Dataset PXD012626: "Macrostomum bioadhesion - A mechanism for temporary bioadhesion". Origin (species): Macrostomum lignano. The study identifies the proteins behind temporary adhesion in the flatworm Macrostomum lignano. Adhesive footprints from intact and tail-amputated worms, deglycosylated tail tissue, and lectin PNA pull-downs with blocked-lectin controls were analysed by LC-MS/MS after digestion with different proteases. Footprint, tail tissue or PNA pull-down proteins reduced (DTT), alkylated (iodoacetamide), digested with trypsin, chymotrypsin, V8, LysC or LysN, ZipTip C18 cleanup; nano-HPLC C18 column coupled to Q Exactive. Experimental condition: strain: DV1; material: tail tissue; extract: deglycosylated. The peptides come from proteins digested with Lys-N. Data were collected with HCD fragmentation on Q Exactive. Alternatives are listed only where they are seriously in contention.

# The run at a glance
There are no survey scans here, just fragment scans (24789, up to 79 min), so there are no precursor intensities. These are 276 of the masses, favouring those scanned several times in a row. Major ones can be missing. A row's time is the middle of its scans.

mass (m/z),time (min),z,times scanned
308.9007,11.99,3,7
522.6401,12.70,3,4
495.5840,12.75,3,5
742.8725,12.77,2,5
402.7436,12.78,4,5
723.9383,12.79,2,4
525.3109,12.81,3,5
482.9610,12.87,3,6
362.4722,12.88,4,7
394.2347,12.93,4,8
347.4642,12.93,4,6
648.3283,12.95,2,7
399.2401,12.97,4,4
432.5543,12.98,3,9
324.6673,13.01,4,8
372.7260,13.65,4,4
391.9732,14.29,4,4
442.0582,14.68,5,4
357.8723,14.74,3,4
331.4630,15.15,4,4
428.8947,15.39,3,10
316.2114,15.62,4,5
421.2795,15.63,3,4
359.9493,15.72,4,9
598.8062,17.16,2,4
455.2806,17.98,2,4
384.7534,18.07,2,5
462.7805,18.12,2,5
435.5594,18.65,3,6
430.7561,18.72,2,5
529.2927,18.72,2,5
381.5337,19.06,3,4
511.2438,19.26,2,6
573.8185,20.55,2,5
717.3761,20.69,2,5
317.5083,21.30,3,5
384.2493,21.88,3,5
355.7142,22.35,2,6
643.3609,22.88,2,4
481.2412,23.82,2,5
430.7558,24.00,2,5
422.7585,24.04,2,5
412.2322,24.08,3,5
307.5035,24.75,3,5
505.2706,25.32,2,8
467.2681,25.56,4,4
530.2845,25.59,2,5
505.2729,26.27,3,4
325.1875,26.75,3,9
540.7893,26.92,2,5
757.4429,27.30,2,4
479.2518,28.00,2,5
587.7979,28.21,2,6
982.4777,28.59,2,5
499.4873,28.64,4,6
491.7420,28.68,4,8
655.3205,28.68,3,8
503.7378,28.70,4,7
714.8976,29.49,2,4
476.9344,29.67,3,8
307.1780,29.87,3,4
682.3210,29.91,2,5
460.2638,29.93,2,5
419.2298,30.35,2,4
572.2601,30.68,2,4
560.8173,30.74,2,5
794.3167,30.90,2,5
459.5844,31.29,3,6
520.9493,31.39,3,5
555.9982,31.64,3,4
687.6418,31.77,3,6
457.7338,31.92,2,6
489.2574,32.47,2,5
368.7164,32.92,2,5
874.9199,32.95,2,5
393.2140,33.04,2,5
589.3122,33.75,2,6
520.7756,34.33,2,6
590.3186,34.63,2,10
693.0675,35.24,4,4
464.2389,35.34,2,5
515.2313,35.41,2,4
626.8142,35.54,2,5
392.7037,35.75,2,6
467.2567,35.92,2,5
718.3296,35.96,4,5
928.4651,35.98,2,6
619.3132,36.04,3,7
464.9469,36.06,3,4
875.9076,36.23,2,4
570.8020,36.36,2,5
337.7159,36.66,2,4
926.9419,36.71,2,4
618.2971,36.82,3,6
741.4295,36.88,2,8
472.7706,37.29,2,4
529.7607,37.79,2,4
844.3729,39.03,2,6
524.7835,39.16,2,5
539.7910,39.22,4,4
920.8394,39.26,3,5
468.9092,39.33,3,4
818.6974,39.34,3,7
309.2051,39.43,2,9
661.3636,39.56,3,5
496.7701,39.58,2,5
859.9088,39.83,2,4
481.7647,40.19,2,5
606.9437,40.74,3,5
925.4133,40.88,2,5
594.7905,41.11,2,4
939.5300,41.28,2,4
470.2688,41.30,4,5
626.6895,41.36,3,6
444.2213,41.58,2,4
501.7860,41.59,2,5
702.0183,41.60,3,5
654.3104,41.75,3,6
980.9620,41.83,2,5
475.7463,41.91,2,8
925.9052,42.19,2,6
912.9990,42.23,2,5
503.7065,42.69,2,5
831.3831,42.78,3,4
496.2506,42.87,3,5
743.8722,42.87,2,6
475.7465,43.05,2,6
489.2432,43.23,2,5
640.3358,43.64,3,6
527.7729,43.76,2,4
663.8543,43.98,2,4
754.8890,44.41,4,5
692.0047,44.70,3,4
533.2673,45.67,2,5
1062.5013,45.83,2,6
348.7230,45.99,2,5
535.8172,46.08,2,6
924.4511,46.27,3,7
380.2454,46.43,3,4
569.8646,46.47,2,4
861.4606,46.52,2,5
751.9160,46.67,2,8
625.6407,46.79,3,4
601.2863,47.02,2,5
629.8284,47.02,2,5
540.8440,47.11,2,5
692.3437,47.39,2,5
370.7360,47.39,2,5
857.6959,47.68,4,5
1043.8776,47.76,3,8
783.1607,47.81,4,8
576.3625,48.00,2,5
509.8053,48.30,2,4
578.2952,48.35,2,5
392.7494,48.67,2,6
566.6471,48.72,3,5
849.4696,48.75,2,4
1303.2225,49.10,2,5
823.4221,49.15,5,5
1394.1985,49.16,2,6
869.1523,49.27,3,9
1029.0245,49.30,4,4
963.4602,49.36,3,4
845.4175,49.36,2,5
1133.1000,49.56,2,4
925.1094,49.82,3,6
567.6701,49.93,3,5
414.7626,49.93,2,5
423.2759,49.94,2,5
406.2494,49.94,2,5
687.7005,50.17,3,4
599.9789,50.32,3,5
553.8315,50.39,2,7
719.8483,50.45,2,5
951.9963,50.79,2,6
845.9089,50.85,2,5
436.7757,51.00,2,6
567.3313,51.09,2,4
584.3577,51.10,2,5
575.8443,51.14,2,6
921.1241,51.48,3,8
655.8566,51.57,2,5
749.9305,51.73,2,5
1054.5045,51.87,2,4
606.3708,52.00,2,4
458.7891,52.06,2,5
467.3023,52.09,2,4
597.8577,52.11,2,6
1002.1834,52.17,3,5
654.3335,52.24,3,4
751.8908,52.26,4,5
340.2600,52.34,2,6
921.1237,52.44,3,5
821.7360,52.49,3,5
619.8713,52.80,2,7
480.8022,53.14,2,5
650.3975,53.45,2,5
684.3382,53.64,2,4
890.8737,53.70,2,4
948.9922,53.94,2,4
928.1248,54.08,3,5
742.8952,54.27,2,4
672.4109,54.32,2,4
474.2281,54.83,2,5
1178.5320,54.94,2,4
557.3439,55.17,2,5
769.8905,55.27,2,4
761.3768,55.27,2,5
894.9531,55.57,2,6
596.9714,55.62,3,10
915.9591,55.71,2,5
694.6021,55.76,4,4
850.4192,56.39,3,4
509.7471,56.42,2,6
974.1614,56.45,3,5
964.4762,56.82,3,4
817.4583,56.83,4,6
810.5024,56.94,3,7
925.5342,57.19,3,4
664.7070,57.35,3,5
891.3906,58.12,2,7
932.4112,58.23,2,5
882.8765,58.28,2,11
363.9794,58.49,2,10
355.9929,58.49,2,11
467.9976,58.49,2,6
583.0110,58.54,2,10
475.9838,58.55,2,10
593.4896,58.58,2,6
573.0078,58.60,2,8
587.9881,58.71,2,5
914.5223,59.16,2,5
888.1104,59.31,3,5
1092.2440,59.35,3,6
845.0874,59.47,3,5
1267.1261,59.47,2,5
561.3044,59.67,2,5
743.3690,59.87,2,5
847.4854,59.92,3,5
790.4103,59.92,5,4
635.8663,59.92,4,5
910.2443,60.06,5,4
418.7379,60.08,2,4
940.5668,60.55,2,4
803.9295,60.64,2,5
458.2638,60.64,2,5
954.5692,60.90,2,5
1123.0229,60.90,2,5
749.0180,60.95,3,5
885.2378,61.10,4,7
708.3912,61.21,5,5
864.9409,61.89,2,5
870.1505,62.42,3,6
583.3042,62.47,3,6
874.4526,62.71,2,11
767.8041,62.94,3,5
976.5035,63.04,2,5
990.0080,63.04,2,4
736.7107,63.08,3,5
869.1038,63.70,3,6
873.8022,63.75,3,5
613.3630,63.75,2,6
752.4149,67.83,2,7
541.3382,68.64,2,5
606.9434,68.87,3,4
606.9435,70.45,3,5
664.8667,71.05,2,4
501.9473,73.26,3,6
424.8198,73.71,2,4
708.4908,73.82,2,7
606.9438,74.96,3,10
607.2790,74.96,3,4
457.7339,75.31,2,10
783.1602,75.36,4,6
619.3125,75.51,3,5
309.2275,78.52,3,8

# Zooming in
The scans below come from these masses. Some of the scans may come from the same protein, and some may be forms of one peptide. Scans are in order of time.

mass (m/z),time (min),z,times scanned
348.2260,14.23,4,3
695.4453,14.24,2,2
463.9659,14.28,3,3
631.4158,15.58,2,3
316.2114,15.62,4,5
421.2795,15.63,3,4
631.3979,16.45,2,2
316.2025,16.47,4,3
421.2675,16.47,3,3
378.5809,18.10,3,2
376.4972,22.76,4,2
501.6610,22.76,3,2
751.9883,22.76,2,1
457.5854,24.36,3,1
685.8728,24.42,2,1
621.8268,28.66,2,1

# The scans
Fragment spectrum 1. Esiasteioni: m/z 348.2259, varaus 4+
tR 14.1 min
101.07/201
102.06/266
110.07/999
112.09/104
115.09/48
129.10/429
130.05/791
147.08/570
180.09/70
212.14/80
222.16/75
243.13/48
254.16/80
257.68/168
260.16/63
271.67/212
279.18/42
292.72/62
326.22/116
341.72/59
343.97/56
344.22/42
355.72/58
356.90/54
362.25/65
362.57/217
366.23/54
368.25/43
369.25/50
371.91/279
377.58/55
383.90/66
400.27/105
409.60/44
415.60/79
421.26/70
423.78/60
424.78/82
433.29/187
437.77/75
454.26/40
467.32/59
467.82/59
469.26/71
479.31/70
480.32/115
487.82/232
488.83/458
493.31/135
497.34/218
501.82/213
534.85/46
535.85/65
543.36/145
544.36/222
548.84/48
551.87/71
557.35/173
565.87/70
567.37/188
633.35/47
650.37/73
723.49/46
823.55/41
Ion assignments:
mz,ion
110.07,immonium H
130.05,y1-NH3
147.08,y1
488.83,b8-NH3(2+)
129.10,b2(2+)
497.34,b8(2+)
101.07,immonium Q
557.35,b9-NH3(2+)
257.68,b4(2+)
112.09,immonium R-NH3
254.16,internal-PR
650.37,y5
421.26,y10(3+)
565.87,b9(2+)
362.25,b6-NH3(2+)
260.16,y2
343.97,p-NH3(4+)
377.58,b9(3+)
243.13,y2-NH3
633.35,y5-NH3
723.49,b6-NH3
344.22,p-NH3(4+) 13C
Best candidate: KKTRIIPRHLQ [0.99]
From: Histone H2A (BOX15_Mlig006486g1, A0A267EPL1)

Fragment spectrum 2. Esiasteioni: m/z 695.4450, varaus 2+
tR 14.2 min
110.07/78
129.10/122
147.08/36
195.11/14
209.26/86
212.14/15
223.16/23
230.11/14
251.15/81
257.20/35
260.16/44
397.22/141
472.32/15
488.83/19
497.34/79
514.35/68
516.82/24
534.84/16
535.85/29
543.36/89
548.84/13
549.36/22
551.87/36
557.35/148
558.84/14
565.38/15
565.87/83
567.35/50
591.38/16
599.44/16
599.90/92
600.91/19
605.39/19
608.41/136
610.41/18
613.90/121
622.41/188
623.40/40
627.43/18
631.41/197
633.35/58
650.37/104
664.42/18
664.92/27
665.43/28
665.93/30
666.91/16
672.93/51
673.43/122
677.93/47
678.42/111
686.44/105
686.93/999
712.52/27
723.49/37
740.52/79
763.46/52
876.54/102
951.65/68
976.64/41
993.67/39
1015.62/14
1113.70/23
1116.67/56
Same neutral mass as scan 1, in a different charge state and at about the same time. Shared peaks include that scan's b8(2+), b9(2+), y1, y2 and y5.
Ion assignments:
mz,ion
686.93,p-NH3(2+)
622.41,b10(2+)
557.35,b9-NH3(2+)
397.22,y3
613.90,b10-NH3(2+)
686.44,p-H2O(2+)
650.37,y5
876.54,y7
565.87,b9(2+)
251.15,internal-HL
497.34,b8(2+)
740.52,b6
110.07,immonium H
514.35,b4
633.35,y5-NH3
1116.67,y9-NH3
763.46,y6
567.35,y9(2+)
260.16,y2
976.64,b8-NH3
993.67,b8
723.49,b6-NH3
147.08,y1
257.20,b2
712.52,a6
516.82,y8(2+)
223.16,internal-HL-CO
1113.70,b9-NH3
488.83,b8-NH3(2+)
610.41,b5-NH3
627.43,b5
599.44,a5
1015.62,y8-NH3
558.84,y9-NH3(2+)
Best candidate: KKTRIIPRHLQ [0.99]
From: Histone H2A (BOX15_Mlig006486g1, A0A267EPL1)

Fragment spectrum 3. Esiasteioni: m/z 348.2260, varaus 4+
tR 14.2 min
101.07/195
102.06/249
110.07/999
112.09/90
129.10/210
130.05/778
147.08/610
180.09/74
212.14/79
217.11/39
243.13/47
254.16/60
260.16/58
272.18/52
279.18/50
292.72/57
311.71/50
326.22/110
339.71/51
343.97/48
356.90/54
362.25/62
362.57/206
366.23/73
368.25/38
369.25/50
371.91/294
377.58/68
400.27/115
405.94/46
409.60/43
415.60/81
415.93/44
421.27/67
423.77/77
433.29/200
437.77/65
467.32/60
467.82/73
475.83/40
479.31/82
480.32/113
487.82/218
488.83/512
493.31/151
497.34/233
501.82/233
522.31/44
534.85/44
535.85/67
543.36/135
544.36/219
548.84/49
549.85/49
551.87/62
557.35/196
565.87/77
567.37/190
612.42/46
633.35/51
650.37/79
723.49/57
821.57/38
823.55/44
The same precursor as scan 1 and at about the same time. The peaks in common include scan 1's b2(2+), b8(2+), b9(2+), b9(3+), y1, y2, y5 and y10(3+).
Ion assignments:
mz,ion
110.07,immonium H
130.05,y1-NH3
147.08,y1
488.83,b8-NH3(2+)
497.34,b8(2+)
129.10,b2(2+)
557.35,b9-NH3(2+)
101.07,immonium Q
112.09,immonium R-NH3
650.37,y5
565.87,b9(2+)
377.58,b9(3+)
421.27,y10(3+)
362.25,b6-NH3(2+)
254.16,internal-PR
260.16,y2
723.49,b6-NH3
633.35,y5-NH3
343.97,p-NH3(4+)
243.13,y2-NH3
Best candidate: KKTRIIPRHLQ [0.99]
From: Histone H2A (BOX15_Mlig006486g1, A0A267EPL1)

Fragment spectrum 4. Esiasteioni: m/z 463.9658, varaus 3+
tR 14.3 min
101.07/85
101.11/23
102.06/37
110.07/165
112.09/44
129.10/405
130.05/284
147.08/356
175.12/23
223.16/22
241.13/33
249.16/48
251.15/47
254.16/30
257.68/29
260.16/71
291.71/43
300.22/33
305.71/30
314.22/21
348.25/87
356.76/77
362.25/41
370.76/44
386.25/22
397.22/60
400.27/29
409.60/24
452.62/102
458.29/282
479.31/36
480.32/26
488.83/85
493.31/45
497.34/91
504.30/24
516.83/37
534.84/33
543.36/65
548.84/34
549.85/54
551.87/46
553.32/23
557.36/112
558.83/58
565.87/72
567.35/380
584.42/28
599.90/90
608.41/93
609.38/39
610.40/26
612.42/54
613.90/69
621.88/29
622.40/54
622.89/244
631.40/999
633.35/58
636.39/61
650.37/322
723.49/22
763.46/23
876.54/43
The same neutral mass as scan 2, at another charge and at about the same time. Shared peaks include that scan's y1, y2, y3, y5, y6, y7, y8(2+) and y9(2+).
Ion assignments:
mz,ion
631.40,y10(2+)
129.10,b2(2+)
567.35,y9(2+)
147.08,y1
650.37,y5
130.05,y1-NH3
458.29,p-NH3(3+)
622.89,y10-NH3(2+)
110.07,immonium H
557.36,b9-NH3(2+)
497.34,b8(2+)
101.07,immonium Q
488.83,b8-NH3(2+)
565.87,b9(2+)
260.16,y2
613.90,b10-NH3(2+)
397.22,y3
558.83,y9-NH3(2+)
633.35,y5-NH3
249.16,b4-NH3(2+)
251.15,internal-HL
370.76,b6(2+)
112.09,immonium R-NH3
876.54,y7
362.25,b6-NH3(2+)
516.83,y8(2+)
305.71,b5-NH3(2+)
254.16,internal-PR
257.68,b4(2+)
610.40,b5-NH3
504.30,internal-IPRH
763.46,y6
553.32,y4
101.11,a1
386.25,internal-KTR
723.49,b6-NH3
223.16,internal-HL-CO
314.22,b5(2+)
Best candidate: KKTRIIPRHLQ [0.99]
From: Histone H2A (BOX15_Mlig006486g1, A0A267EPL1)

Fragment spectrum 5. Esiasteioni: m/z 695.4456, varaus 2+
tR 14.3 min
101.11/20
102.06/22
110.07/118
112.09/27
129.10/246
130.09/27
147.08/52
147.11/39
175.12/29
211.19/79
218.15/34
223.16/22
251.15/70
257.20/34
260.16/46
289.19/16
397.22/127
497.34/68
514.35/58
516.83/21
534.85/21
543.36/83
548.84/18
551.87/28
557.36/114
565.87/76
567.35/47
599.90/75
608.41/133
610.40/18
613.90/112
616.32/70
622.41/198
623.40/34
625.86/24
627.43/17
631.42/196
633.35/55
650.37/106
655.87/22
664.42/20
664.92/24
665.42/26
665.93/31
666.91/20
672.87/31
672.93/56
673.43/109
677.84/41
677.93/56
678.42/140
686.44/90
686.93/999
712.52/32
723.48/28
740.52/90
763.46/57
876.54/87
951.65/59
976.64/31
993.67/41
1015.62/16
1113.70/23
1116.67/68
The same neutral mass as scan 4, in a different charge state and at about the same time. The peaks in common include scan 4's y1, y2, y3, y5, y6, y7, y8(2+) and y9(2+).
Ion assignments:
mz,ion
686.93,p-NH3(2+)
622.41,b10(2+)
397.22,y3
110.07,immonium H
557.36,b9-NH3(2+)
613.90,b10-NH3(2+)
650.37,y5
740.52,b6
686.44,p-H2O(2+)
876.54,y7
565.87,b9(2+)
251.15,internal-HL
497.34,b8(2+)
1116.67,y9-NH3
514.35,b4
763.46,y6
633.35,y5-NH3
147.08,y1
567.35,y9(2+)
260.16,y2
993.67,b8
257.20,b2
712.52,a6
976.64,b8-NH3
723.48,b6-NH3
112.09,immonium R-NH3
1113.70,b9-NH3
223.16,internal-HL-CO
516.83,y8(2+)
101.11,a1
610.40,b5-NH3
627.43,b5
1015.62,y8-NH3
Best candidate: KKTRIIPRHLQ [0.99]
From: Histone H2A (BOX15_Mlig006486g1, A0A267EPL1)

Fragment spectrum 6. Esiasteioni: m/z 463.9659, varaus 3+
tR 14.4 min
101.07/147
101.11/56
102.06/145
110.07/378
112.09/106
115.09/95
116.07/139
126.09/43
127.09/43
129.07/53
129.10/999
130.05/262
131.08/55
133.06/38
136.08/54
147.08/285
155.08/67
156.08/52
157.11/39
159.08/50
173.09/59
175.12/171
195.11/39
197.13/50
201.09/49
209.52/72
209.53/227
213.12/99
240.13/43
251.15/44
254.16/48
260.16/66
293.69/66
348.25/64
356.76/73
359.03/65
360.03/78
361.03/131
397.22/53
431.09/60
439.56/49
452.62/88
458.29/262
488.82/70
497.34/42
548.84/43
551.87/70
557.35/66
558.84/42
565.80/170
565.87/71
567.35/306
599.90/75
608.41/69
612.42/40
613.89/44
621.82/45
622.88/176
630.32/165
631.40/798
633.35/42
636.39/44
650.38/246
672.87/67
The same precursor as scan 4 and at about the same time. Shared peaks include that scan's b8(2+), b9(2+), y1, y2, y3, y5, y9(2+) and y10(2+).
Ion assignments:
mz,ion
129.10,b2(2+)
631.40,y10(2+)
110.07,immonium H
567.35,y9(2+)
147.08,y1
458.29,p-NH3(3+)
130.05,y1-NH3
650.38,y5
622.88,y10-NH3(2+)
101.07,immonium Q
112.09,immonium R-NH3
565.87,b9(2+)
488.82,b8-NH3(2+)
557.35,b9-NH3(2+)
260.16,y2
101.11,a1
397.22,y3
129.07,y1-H2O
254.16,internal-PR
613.89,b10-NH3(2+)
251.15,internal-HL
558.84,y9-NH3(2+)
633.35,y5-NH3
497.34,b8(2+)
Best candidate: KKTRIIPRHLQ [0.99]
From: Histone H2A (BOX15_Mlig006486g1, A0A267EPL1)

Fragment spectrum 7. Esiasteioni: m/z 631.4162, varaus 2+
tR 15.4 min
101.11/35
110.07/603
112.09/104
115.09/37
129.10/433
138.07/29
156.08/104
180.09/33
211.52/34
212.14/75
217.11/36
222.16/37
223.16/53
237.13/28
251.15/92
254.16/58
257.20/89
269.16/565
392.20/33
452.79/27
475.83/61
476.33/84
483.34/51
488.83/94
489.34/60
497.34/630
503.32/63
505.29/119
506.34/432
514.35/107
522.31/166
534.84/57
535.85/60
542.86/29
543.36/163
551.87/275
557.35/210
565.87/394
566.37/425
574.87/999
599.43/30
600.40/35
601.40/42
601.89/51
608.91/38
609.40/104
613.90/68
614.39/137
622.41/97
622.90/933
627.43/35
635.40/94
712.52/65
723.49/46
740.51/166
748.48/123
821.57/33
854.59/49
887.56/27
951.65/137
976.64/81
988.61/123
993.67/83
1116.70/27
Relative to scan 1, this peptide measures about 128.06 Da lighter. The peaks in common include scan 1's b8(2+) and b9(2+). Moved by the same mass: scan 1's y5 to 522.31 (y4 here).
Ion assignments:
mz,ion
622.90,p-NH3(2+)
497.34,b8(2+)
110.07,immonium H
269.16,y2
566.37,b9(2+) 13C
565.87,b9(2+)
557.35,b9-NH3(2+)
522.31,y4
740.51,b6
988.61,y8-NH3
748.48,y6
505.29,y4-NH3
514.35,b4
112.09,immonium R-NH3
622.41,p-H2O(2+)
488.83,b8-NH3(2+)
635.40,y5
251.15,y2-H2O
257.20,b2
993.67,b8
976.64,b8-NH3
712.52,a6
503.32,y8(2+)
254.16,internal-PR
723.49,b6-NH3
627.43,b5
101.11,a1
599.43,a5
887.56,y7-NH3
452.79,y7(2+)
1116.70,y9-NH3
Best candidate: KKTRIIPRHL [0.99]
From: Histone H2A (BOX15_Mlig006486g1, A0A267EPL1)

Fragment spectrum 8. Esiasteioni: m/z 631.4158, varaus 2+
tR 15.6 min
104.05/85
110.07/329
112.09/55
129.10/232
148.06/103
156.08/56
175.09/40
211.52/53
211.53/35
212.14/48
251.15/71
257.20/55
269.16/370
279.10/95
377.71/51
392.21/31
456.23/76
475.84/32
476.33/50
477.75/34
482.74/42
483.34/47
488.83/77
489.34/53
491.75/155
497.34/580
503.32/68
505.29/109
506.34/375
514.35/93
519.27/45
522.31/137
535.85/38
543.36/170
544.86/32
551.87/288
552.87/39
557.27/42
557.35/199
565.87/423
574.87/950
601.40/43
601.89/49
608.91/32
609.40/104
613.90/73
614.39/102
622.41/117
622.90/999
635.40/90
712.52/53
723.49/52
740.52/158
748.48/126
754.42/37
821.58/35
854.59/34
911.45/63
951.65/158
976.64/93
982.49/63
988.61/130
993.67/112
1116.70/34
Same precursor as scan 7 and at about the same time. The peaks in common include that scan's b8, b8(2+), b9(2+), y2, y4, y5, y6 and y8(2+).
Ion assignments:
mz,ion
622.90,p-NH3(2+)
497.34,b8(2+)
565.87,b9(2+)
269.16,y2
110.07,immonium H
557.35,b9-NH3(2+)
740.52,b6
522.31,y4
988.61,y8-NH3
748.48,y6
622.41,p-H2O(2+)
993.67,b8
505.29,y4-NH3
976.64,b8-NH3
514.35,b4
635.40,y5
488.83,b8-NH3(2+)
251.15,y2-H2O
503.32,y8(2+)
112.09,immonium R-NH3
257.20,b2
712.52,a6
723.49,b6-NH3
1116.70,y9-NH3
Best candidate: KKTRIIPRHL [0.99]
From: Histone H2A (BOX15_Mlig006486g1, A0A267EPL1)

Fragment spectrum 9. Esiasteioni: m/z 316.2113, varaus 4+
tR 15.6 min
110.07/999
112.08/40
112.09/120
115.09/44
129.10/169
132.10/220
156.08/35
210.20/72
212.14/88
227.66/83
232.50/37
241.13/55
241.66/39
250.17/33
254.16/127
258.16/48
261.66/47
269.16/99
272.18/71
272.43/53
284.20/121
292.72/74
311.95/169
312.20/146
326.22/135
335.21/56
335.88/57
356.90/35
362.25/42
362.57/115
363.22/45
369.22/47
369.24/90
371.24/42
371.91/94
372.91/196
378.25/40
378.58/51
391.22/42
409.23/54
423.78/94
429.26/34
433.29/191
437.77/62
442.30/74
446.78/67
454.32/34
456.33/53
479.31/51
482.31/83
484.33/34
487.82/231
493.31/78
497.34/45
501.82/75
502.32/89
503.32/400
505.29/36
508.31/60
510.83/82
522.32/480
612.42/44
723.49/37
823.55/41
The same neutral mass as scan 8, in a different charge state and at about the same time. Recurring here: scan 8's b8(2+), y2, y4 and y8(2+).
Ion assignments:
mz,ion
110.07,immonium H
522.32,y4
503.32,y8(2+)
132.10,y1
129.10,b2(2+)
311.95,p-NH3(4+)
312.20,p-NH3(4+) 13C
254.16,internal-PR
112.09,immonium R-NH3
269.16,y2
335.88,y8(3+)
378.58,y9(3+)
258.16,internal-TR
261.66,y4(2+)
497.34,b8(2+)
391.22,internal-PRH
362.25,b6-NH3(2+)
371.24,internal-TRI
723.49,b6-NH3
505.29,y4-NH3
484.33,internal-TRII
Best candidate: KKTRIIPRHL [0.99]
From: Histone H2A (BOX15_Mlig006486g1, A0A267EPL1)

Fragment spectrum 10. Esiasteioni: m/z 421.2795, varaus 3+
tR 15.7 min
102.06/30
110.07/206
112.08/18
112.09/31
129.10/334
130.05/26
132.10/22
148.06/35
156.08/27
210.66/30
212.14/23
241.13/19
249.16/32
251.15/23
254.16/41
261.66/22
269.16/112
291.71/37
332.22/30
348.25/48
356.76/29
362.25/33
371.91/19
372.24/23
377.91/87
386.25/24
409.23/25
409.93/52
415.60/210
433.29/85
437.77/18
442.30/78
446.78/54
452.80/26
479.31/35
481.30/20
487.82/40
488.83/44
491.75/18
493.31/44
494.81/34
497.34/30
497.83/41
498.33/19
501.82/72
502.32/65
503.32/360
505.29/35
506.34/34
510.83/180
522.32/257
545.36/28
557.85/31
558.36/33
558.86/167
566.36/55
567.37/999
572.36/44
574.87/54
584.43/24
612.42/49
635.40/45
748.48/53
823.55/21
Same neutral mass as scan 8, in a different charge state and at about the same time. Recurring here: scan 8's b8(2+), y2, y4, y5, y6 and y8(2+).
Ion assignments:
mz,ion
567.37,y9(2+)
503.32,y8(2+)
129.10,b2(2+)
522.32,y4
415.60,p-NH3(3+)
110.07,immonium H
558.86,y9-NH3(2+)
269.16,y2
748.48,y6
635.40,y5
488.83,b8-NH3(2+)
254.16,internal-PR
505.29,y4-NH3
494.81,y8-NH3(2+)
558.36,y9-H2O(2+)
362.25,b6-NH3(2+)
249.16,b4-NH3(2+)
112.09,immonium R-NH3
497.34,b8(2+)
452.80,y7(2+)
386.25,internal-KTR
251.15,y2-H2O
261.66,y4(2+)
132.10,y1
Best candidate: KKTRIIPRHL [0.99]
From: Histone H2A (BOX15_Mlig006486g1, A0A267EPL1)

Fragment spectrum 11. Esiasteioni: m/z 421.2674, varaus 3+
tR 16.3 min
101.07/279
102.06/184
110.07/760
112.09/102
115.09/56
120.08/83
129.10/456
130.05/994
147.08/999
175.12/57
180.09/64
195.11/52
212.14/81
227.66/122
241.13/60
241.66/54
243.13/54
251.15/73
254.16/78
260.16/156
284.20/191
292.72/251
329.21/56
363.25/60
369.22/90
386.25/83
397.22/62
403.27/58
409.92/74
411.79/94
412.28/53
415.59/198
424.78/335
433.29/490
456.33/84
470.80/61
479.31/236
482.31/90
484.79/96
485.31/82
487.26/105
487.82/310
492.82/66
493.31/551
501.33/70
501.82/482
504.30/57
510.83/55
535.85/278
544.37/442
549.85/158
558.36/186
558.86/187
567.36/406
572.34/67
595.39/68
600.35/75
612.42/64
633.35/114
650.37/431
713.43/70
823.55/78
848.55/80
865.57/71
Against scan 1, this peptide measures about 128.09 Da lighter. The peaks in common include that scan's y1, y2 and y5. Moved by the same mass, divided by the ion's charge: that scan's b8(2+) to 433.29 (b7(2+) here), b9(2+) to 501.82 (b8(2+) here).
Ion assignments:
mz,ion
147.08,y1
130.05,y1-NH3
110.07,immonium H
493.31,b8-NH3(2+)
433.29,b7(2+)
501.82,b8(2+)
650.37,y5
424.78,b7-NH3(2+)
101.07,immonium Q
415.59,p-NH3(3+)
558.36,b9(2+)
549.85,b9-NH3(2+)
260.16,y2
633.35,y5-NH3
112.09,immonium R-NH3
482.31,b4-NH3
369.22,b3-NH3
386.25,b3
212.14,b2-H2O
848.55,b7-NH3
254.16,internal-PR
251.15,internal-HL
865.57,b7
595.39,b5-NH3
492.82,b8-H2O(2+)
612.42,b5
397.22,y3
504.30,internal-IPRH
243.13,y2-NH3
241.66,b4-NH3(2+)
Best candidate: KTRIIPRHLQ [0.99]
From: Histone H2A (BOX15_Mlig006486g1, A0A267EPL1)

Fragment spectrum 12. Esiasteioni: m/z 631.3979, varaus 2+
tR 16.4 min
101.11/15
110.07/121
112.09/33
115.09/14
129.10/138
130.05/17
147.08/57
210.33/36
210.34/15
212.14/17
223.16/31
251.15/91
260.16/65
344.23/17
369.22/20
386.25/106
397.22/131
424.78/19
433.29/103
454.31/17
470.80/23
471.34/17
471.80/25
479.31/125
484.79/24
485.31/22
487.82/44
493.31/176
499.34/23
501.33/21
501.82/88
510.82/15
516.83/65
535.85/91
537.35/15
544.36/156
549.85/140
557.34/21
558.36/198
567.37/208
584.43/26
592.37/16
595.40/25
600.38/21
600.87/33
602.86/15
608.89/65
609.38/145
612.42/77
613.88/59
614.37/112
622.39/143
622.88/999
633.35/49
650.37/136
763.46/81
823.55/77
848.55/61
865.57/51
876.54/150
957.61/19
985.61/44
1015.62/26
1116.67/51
The same neutral mass as scan 11, at another charge and at about the same time. Recurring here: scan 11's b7, b7(2+), b8(2+), b9(2+), y1, y2, y3 and y5.
Ion assignments:
mz,ion
622.88,p-NH3(2+)
558.36,b9(2+)
493.31,b8-NH3(2+)
876.54,y7
622.39,p-H2O(2+)
549.85,b9-NH3(2+)
650.37,y5
397.22,y3
110.07,immonium H
386.25,b3
433.29,b7(2+)
251.15,internal-HL
501.82,b8(2+)
763.46,y6
612.42,b5
260.16,y2
516.83,y8(2+)
848.55,b7-NH3
147.08,y1
865.57,b7
1116.67,y9-NH3
633.35,y5-NH3
985.61,b8-NH3
112.09,immonium R-NH3
223.16,internal-HL-CO
1015.62,y8-NH3
584.43,a5
595.40,b5-NH3
499.34,b4
369.22,b3-NH3
424.78,b7-NH3(2+)
212.14,b2-H2O
471.34,a4
130.05,y1-NH3
101.11,a1
Best candidate: KTRIIPRHLQ [0.99]
From: Histone H2A (BOX15_Mlig006486g1, A0A267EPL1)

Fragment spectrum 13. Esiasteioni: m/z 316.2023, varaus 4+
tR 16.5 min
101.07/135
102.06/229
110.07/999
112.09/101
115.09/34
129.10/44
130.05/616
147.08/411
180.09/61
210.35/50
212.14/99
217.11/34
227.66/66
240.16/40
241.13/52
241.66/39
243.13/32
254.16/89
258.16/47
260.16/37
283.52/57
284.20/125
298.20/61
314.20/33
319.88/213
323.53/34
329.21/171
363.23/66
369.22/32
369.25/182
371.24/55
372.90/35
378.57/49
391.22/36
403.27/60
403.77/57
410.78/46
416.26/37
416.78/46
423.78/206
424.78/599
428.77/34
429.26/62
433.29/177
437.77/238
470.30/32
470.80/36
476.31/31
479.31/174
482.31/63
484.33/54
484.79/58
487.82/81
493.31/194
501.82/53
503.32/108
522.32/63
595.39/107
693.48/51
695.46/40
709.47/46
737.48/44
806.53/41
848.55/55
Same neutral mass as scan 11, at another charge and at about the same time. Shared peaks include scan 11's b7(2+), b8(2+), y1 and y2.
Ion assignments:
mz,ion
110.07,immonium H
130.05,y1-NH3
424.78,b7-NH3(2+)
147.08,y1
493.31,b8-NH3(2+)
433.29,b7(2+)
101.07,immonium Q
595.39,b5-NH3
112.09,immonium R-NH3
212.14,b2-H2O
254.16,internal-PR
482.31,b4-NH3
298.20,b5-NH3(2+)
848.55,b7-NH3
371.24,internal-TRI
484.33,internal-TRII
501.82,b8(2+)
378.57,y9(3+)
258.16,internal-TR
709.47,b6
241.66,b4-NH3(2+)
260.16,y2
391.22,internal-PRH
369.22,b3-NH3
243.13,y2-NH3
Best candidate: KTRIIPRHLQ [0.99]
From: Histone H2A (BOX15_Mlig006486g1, A0A267EPL1)

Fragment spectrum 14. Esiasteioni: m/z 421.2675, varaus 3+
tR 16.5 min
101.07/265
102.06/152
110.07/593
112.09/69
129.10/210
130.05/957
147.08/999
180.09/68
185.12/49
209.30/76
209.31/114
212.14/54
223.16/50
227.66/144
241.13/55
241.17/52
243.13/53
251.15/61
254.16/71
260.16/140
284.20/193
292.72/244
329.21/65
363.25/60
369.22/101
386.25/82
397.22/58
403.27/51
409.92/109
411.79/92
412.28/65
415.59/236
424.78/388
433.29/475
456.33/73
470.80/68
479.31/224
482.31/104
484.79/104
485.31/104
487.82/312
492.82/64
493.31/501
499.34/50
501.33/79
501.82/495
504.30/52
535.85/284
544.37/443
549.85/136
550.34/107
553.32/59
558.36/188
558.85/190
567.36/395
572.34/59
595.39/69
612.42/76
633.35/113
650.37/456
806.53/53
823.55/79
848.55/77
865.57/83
The same precursor as scan 11 and at about the same time. Recurring here: that scan's b7, b7(2+), b8(2+), b9(2+), y1, y2, y3 and y5.
Ion assignments:
mz,ion
147.08,y1
130.05,y1-NH3
110.07,immonium H
493.31,b8-NH3(2+)
501.82,b8(2+)
433.29,b7(2+)
650.37,y5
424.78,b7-NH3(2+)
101.07,immonium Q
415.59,p-NH3(3+)
558.36,b9(2+)
260.16,y2
549.85,b9-NH3(2+)
633.35,y5-NH3
482.31,b4-NH3
369.22,b3-NH3
865.57,b7
386.25,b3
848.55,b7-NH3
612.42,b5
254.16,internal-PR
112.09,immonium R-NH3
595.39,b5-NH3
492.82,b8-H2O(2+)
251.15,internal-HL
553.32,y4
397.22,y3
212.14,b2-H2O
243.13,y2-NH3
241.17,b4-H2O(2+)
504.30,internal-IPRH
499.34,b4
223.16,internal-HL-CO
185.12,b3-NH3(2+)
Best candidate: KTRIIPRHLQ [0.99]
From: Histone H2A (BOX15_Mlig006486g1, A0A267EPL1)

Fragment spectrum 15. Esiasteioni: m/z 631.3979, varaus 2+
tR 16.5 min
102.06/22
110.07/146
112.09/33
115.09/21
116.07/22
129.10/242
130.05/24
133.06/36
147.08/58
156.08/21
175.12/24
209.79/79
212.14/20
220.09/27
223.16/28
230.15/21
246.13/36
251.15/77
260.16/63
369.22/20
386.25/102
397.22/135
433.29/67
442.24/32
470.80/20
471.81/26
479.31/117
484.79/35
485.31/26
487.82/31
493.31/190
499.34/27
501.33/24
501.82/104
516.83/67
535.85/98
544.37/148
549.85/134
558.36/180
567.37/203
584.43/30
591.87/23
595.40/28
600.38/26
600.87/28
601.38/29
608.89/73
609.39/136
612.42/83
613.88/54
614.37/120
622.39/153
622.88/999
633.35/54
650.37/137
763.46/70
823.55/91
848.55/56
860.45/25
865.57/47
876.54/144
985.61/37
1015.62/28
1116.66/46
The same precursor as scan 12 and at about the same time. Recurring here: that scan's b9(2+), y1, y2, y3, y5, y6, y7 and y8(2+).
Ion assignments:
mz,ion
622.88,p-NH3(2+)
493.31,b8-NH3(2+)
558.36,b9(2+)
622.39,p-H2O(2+)
110.07,immonium H
876.54,y7
650.37,y5
397.22,y3
549.85,b9-NH3(2+)
501.82,b8(2+)
386.25,b3
612.42,b5
251.15,internal-HL
763.46,y6
433.29,b7(2+)
516.83,y8(2+)
260.16,y2
147.08,y1
848.55,b7-NH3
633.35,y5-NH3
865.57,b7
1116.66,y9-NH3
985.61,b8-NH3
112.09,immonium R-NH3
584.43,a5
595.40,b5-NH3
223.16,internal-HL-CO
1015.62,y8-NH3
499.34,b4
130.05,y1-NH3
230.15,b2
212.14,b2-H2O
369.22,b3-NH3
Best candidate: KTRIIPRHLQ [0.99]
From: Histone H2A (BOX15_Mlig006486g1, A0A267EPL1)

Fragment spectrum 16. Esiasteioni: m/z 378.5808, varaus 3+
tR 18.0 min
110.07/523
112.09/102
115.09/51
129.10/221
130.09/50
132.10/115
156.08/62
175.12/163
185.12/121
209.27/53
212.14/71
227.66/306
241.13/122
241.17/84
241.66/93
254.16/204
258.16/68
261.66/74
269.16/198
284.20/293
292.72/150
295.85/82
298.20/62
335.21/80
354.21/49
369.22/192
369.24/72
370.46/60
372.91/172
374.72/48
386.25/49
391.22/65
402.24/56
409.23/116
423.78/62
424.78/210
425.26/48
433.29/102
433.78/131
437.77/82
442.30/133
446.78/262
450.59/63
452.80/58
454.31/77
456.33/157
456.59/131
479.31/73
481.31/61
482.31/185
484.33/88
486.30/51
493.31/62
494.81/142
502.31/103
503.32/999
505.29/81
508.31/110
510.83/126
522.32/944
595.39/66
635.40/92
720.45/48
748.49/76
Relative to scan 11, this peptide measures about 128.06 Da lighter. Recurring here: scan 11's b3 and b7(2+). Shifted by that mass: that scan's y2 to 132.10 (y1 here), y3 to 269.16 (y2 here), y5 to 522.32 (y4 here).
Ion assignments:
mz,ion
503.32,y8(2+)
522.32,y4
110.07,immonium H
424.78,b7-NH3(2+)
254.16,internal-PR
269.16,y2
369.22,b3-NH3
482.31,b4-NH3
372.91,p-NH3(3+)
494.81,y8-NH3(2+)
185.12,b3-NH3(2+)
132.10,y1
433.29,b7(2+)
112.09,immonium R-NH3
241.66,b4-NH3(2+)
635.40,y5
484.33,internal-TRII
241.17,b4-H2O(2+)
505.29,y4-NH3
748.49,y6
261.66,y4(2+)
212.14,b2-H2O
258.16,internal-TR
595.39,b5-NH3
391.22,internal-PRH
493.31,b8-NH3(2+)
298.20,b5-NH3(2+)
452.80,y7(2+)
386.25,b3
425.26,y3
Best candidate: KTRIIPRHL [0.99]
From: Histone H2A (BOX15_Mlig006486g1, A0A267EPL1)

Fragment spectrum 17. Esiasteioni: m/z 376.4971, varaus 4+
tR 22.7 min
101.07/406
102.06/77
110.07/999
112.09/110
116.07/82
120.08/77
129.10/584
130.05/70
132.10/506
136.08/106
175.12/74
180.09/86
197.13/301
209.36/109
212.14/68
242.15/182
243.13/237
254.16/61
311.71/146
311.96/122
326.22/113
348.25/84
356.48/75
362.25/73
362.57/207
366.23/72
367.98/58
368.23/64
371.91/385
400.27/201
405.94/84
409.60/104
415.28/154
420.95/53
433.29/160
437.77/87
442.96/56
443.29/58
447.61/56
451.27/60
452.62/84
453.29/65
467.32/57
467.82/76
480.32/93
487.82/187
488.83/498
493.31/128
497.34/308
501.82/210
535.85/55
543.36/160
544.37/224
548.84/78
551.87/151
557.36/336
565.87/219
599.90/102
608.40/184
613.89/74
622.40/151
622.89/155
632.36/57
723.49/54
Against scan 6, this peptide measures about 113.08 Da heavier. Recurring here: that scan's b2(2+), b8(2+) and b9(2+).
Ion assignments:
mz,ion
110.07,immonium H
129.10,b2(2+)
132.10,y1
488.83,b8-NH3(2+)
101.07,immonium Q
557.36,b9-NH3(2+)
497.34,b8(2+)
243.13,y2-NH3
565.87,b9(2+)
242.15,y2-H2O
415.28,b10(3+)
112.09,immonium R-NH3
613.89,b10-NH3(2+)
362.25,b6-NH3(2+)
632.36,internal-PRHLQ
723.49,b6-NH3
Best candidate: KKTRIIPRHLQL [0.90]
From: Histone H2A (BOX15_Mlig006486g1, A0A267EPL1)

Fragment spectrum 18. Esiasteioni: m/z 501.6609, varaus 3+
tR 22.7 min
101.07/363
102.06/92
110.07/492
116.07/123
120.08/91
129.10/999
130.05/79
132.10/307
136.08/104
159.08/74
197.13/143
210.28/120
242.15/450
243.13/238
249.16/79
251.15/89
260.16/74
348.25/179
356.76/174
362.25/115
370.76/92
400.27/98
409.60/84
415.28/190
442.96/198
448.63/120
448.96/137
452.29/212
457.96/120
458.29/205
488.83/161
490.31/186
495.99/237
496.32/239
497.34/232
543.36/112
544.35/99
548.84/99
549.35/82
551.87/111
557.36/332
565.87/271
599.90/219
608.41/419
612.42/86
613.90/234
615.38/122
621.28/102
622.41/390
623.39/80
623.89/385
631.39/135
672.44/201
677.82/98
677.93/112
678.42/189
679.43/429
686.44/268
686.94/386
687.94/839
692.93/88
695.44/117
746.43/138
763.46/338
The same neutral mass as scan 17, in a different charge state and at about the same time. The peaks in common include scan 17's b2(2+), b8(2+), b9(2+) and y1.
Ion assignments:
mz,ion
129.10,b2(2+)
687.94,y11(2+)
110.07,immonium H
242.15,y2-H2O
679.43,y11-NH3(2+)
622.41,b10(2+)
686.94,b11(2+) 13C
623.89,y10(2+)
101.07,immonium Q
763.46,y6
557.36,b9-NH3(2+)
132.10,y1
565.87,b9(2+)
686.44,b11(2+)
496.32,p-NH3(3+) 13C
243.13,y2-NH3
495.99,p-NH3(3+)
613.90,b10-NH3(2+)
497.34,b8(2+)
488.83,b8-NH3(2+)
746.43,y6-NH3
615.38,y10-NH3(2+)
362.25,b6-NH3(2+)
677.93,b11-NH3(2+)
370.76,b6(2+)
251.15,internal-HL
249.16,b4-NH3(2+)
260.16,y2
Best candidate: KKTRIIPRHLQL [0.99]
From: Histone H2A (BOX15_Mlig006486g1, A0A267EPL1)

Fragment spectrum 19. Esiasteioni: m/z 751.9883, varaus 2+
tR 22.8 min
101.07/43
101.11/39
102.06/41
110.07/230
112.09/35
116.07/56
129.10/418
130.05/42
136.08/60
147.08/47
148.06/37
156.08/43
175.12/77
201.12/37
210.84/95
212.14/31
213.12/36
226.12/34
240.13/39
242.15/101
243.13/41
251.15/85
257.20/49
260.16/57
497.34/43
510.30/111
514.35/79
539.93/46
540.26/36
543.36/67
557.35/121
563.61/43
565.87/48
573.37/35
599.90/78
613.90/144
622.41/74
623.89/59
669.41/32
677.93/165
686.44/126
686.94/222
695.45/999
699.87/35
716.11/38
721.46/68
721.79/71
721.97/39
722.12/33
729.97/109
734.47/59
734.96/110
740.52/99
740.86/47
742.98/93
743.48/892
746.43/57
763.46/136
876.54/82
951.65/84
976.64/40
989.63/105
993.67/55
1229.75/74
The same neutral mass as scan 18, at another charge and at about the same time. Recurring here: scan 18's b8(2+), b9(2+), b10(2+), b11(2+), y2, y6 and y10(2+).
Ion assignments:
mz,ion
743.48,p-NH3(2+)
110.07,immonium H
677.93,b11-NH3(2+)
613.90,b10-NH3(2+)
763.46,y6
686.44,b11(2+)
557.35,b9-NH3(2+)
510.30,y4
989.63,y8
242.15,y2-H2O
740.52,b6
742.98,p-H2O(2+)
251.15,internal-HL
876.54,y7
514.35,b4
622.41,b10(2+)
1229.75,y10-NH3
623.89,y10(2+)
746.43,y6-NH3
260.16,y2
993.67,b8
257.20,b2
565.87,b9(2+)
101.07,immonium Q
497.34,b8(2+)
243.13,y2-NH3
976.64,b8-NH3
101.11,a1
573.37,y9(2+)
112.09,immonium R-NH3
Best candidate: KKTRIIPRHLQL [0.99]
From: Histone H2A (BOX15_Mlig006486g1, A0A267EPL1)

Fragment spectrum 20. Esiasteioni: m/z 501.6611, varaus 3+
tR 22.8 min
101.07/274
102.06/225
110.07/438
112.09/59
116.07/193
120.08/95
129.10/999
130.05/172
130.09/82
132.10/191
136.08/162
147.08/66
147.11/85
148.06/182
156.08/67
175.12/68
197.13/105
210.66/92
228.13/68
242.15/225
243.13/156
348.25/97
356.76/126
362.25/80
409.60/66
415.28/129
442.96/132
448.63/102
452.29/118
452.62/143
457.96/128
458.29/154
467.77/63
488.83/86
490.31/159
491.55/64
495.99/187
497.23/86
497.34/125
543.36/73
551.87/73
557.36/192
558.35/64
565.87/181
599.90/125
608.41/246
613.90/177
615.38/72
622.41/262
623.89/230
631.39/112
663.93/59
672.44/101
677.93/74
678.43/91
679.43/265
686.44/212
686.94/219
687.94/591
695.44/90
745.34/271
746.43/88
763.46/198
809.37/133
Same neutral mass as scan 19, in a different charge state and at about the same time. The peaks in common include scan 19's b8(2+), b9(2+), b10(2+), b11(2+), y6 and y10(2+).
Ion assignments:
mz,ion
129.10,b2(2+)
687.94,y11(2+)
110.07,immonium H
101.07,immonium Q
679.43,y11-NH3(2+)
622.41,b10(2+)
623.89,y10(2+)
242.15,y2-H2O
686.94,b11(2+) 13C
686.44,b11(2+)
763.46,y6
557.36,b9-NH3(2+)
132.10,y1
495.99,p-NH3(3+)
565.87,b9(2+)
613.90,b10-NH3(2+)
243.13,y2-NH3
497.34,b8(2+)
678.43,b11-NH3(2+) 13C
746.43,y6-NH3
488.83,b8-NH3(2+)
362.25,b6-NH3(2+)
677.93,b11-NH3(2+)
615.38,y10-NH3(2+)
112.09,immonium R-NH3
Best candidate: KKTRIIPRHLQL [0.99]
From: Histone H2A (BOX15_Mlig006486g1, A0A267EPL1)

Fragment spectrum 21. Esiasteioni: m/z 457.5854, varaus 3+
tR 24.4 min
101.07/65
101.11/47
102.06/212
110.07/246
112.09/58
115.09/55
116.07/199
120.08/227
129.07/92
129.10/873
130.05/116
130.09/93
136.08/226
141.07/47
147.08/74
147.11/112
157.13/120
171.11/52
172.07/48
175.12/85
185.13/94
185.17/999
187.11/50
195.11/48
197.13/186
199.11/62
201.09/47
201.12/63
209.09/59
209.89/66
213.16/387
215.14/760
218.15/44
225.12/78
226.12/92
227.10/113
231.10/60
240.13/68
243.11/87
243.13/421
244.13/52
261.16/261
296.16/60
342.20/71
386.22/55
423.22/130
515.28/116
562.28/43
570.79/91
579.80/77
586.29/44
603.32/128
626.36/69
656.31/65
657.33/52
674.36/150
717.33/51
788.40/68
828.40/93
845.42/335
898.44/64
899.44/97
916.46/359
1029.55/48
Ion assignments:
mz,ion
185.17,a2
129.10,y1-H2O
215.14,internal-LE-CO
243.13,internal-LE
213.16,b2
916.46,y9
845.42,y8
261.16,y2
102.06,immonium E
674.36,y6
423.22,y8(2+)
603.32,y5
157.13,internal-LA-CO
515.28,y10(2+)
147.11,y1
899.44,y9-NH3
185.13,internal-LA
828.40,y8-NH3
130.09,y1-NH3
129.07,internal-AG
570.79,y11-H2O(2+)
243.11,internal-AGN
225.12,internal-LE-H2O
579.80,y11(2+)
342.20,b3
788.40,y7
101.07,internal-AG-CO
112.09,immonium R-NH3
657.33,y6-NH3
244.13,y2-NH3
1029.55,y10
172.07,internal-GN
101.11,immonium K
586.29,y5-NH3
Best candidate: VLELAGNAARDNK [0.99]
From: Histone H2A (BOX15_Mlig006486g1, A0A267EPL1)

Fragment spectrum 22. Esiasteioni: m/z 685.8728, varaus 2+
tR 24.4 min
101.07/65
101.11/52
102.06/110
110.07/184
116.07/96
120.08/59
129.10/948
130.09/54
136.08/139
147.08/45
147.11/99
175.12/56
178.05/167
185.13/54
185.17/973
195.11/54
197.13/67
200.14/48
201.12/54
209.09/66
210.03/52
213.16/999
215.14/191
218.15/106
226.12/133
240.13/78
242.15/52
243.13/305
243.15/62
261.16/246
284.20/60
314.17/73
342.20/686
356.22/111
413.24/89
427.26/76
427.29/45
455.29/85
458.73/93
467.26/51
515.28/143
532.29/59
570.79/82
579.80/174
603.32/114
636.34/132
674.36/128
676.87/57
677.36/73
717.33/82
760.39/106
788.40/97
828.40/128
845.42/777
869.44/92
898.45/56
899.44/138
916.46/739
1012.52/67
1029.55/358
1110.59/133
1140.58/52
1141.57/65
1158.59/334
Same neutral mass as scan 21, in a different charge state and at about the same time. Shared peaks include scan 21's y5, y6, y7, y8, y9, y10, y10(2+) and y11(2+).
Ion assignments:
mz,ion
213.16,b2
185.17,a2
129.10,y1-H2O
845.42,y8
916.46,y9
342.20,b3
1029.55,y10
1158.59,y11
243.13,internal-LE
261.16,y2
215.14,internal-LE-CO
579.80,y11(2+)
515.28,y10(2+)
899.44,y9-NH3
1110.59,b11
636.34,y12(2+)
674.36,y6
828.40,y8-NH3
603.32,y5
356.22,internal-LEL
102.06,immonium E
147.11,y1
788.40,y7
458.73,y9(2+)
455.29,b4
570.79,y11-H2O(2+)
427.26,internal-LELA
677.36,p-NH3(2+)
314.17,internal-ELA
1012.52,y10-NH3
1141.57,y11-NH3
243.15,y2-H2O
532.29,y4
676.87,p-H2O(2+)
898.45,y9-H2O
185.13,internal-LA
130.09,y1-NH3
101.11,immonium K
242.15,internal-LAG
1140.58,y11-H2O
427.29,a4
Best candidate: VLELAGNAARDNK [0.99]
From: Histone H2A (BOX15_Mlig006486g1, A0A267EPL1)

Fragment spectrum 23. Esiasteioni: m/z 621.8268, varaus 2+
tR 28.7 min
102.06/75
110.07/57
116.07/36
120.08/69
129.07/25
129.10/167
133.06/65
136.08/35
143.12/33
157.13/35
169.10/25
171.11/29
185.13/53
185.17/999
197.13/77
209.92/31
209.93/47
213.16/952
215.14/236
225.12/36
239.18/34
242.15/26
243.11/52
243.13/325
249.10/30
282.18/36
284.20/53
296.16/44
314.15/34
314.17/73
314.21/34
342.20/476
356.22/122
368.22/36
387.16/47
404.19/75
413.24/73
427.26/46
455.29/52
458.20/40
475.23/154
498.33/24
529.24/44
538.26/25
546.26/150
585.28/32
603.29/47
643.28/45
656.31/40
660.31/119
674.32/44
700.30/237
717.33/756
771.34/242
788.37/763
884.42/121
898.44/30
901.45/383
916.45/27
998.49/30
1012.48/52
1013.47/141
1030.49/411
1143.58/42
Against scan 22, the neutral mass is about 128.09 Da lighter. Shared peaks include that scan's b2, b3 and b4. Shifted by that mass: scan 22's y2 to 133.06 (y1 here), y4 to 404.19 (y3 here), y5 to 475.23 (y4 here), y6 to 546.26 (y5 here), y7 to 660.31 (y6 here).
Ion assignments:
mz,ion
185.17,a2
213.16,b2
788.37,y8
717.33,y7
342.20,b3
1030.49,y10
901.45,y9
243.13,internal-LE
771.34,y8-NH3
700.30,y7-NH3
215.14,internal-LE-CO
475.23,y4
546.26,y5
1013.47,y10-NH3
356.22,internal-LEL
884.42,y9-NH3
660.31,y6
102.06,immonium E
404.19,y3
314.17,internal-ELA
133.06,y1
185.13,internal-LA
455.29,b4
1012.48,y10-H2O
243.11,internal-AGN
387.16,y3-NH3
427.26,internal-LELA
643.28,y6-NH3
296.16,internal-ELA-H2O
529.24,y5-NH3
1143.58,y11
458.20,y4-NH3
225.12,internal-LE-H2O
157.13,internal-LA-CO
314.21,a3
314.15,internal-AGNA
242.15,internal-LAG
129.07,internal-AG
Best candidate: VLELAGNAARDN [0.99]
From: Histone H2A (BOX15_Mlig006486g1, A0A267EPL1)

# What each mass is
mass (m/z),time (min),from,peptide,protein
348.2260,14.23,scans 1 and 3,KKTRIIPRHLQ,Histone H2A (A0A267EPL1)
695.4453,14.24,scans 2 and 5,KKTRIIPRHLQ,Histone H2A (A0A267EPL1)
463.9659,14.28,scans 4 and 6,KKTRIIPRHLQ,Histone H2A (A0A267EPL1)
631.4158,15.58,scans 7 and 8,KKTRIIPRHL,Histone H2A (A0A267EPL1)
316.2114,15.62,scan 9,KKTRIIPRHL,Histone H2A (A0A267EPL1)
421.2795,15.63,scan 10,KKTRIIPRHL,Histone H2A (A0A267EPL1)
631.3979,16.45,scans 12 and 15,KTRIIPRHLQ,Histone H2A (A0A267EPL1)
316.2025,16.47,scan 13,KTRIIPRHLQ,Histone H2A (A0A267EPL1)
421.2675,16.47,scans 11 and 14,KTRIIPRHLQ,Histone H2A (A0A267EPL1)
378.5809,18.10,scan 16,KTRIIPRHL,Histone H2A (A0A267EPL1)
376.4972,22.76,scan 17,KKTRIIPRHLQL,Histone H2A (A0A267EPL1)
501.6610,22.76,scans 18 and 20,KKTRIIPRHLQL,Histone H2A (A0A267EPL1)
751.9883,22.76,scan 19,KKTRIIPRHLQL,Histone H2A (A0A267EPL1)
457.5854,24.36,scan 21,VLELAGNAARDNK,Histone H2A (A0A267EPL1)
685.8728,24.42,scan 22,VLELAGNAARDNK,Histone H2A (A0A267EPL1)
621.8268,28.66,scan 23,VLELAGNAARDN,Histone H2A (A0A267EPL1)

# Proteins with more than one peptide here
- Scans 1, 2, 3, 4, 5, 6, 7, 8, 9, 10, 11, 12, 13, 14, 15, 16, 17, 18, 19, 20, 21, 22 and 23: 7 peptides of Histone H2A (BOX15_Mlig006486g1, A0A267EPL1). These scans cover residues 80-103 of its 144 residues.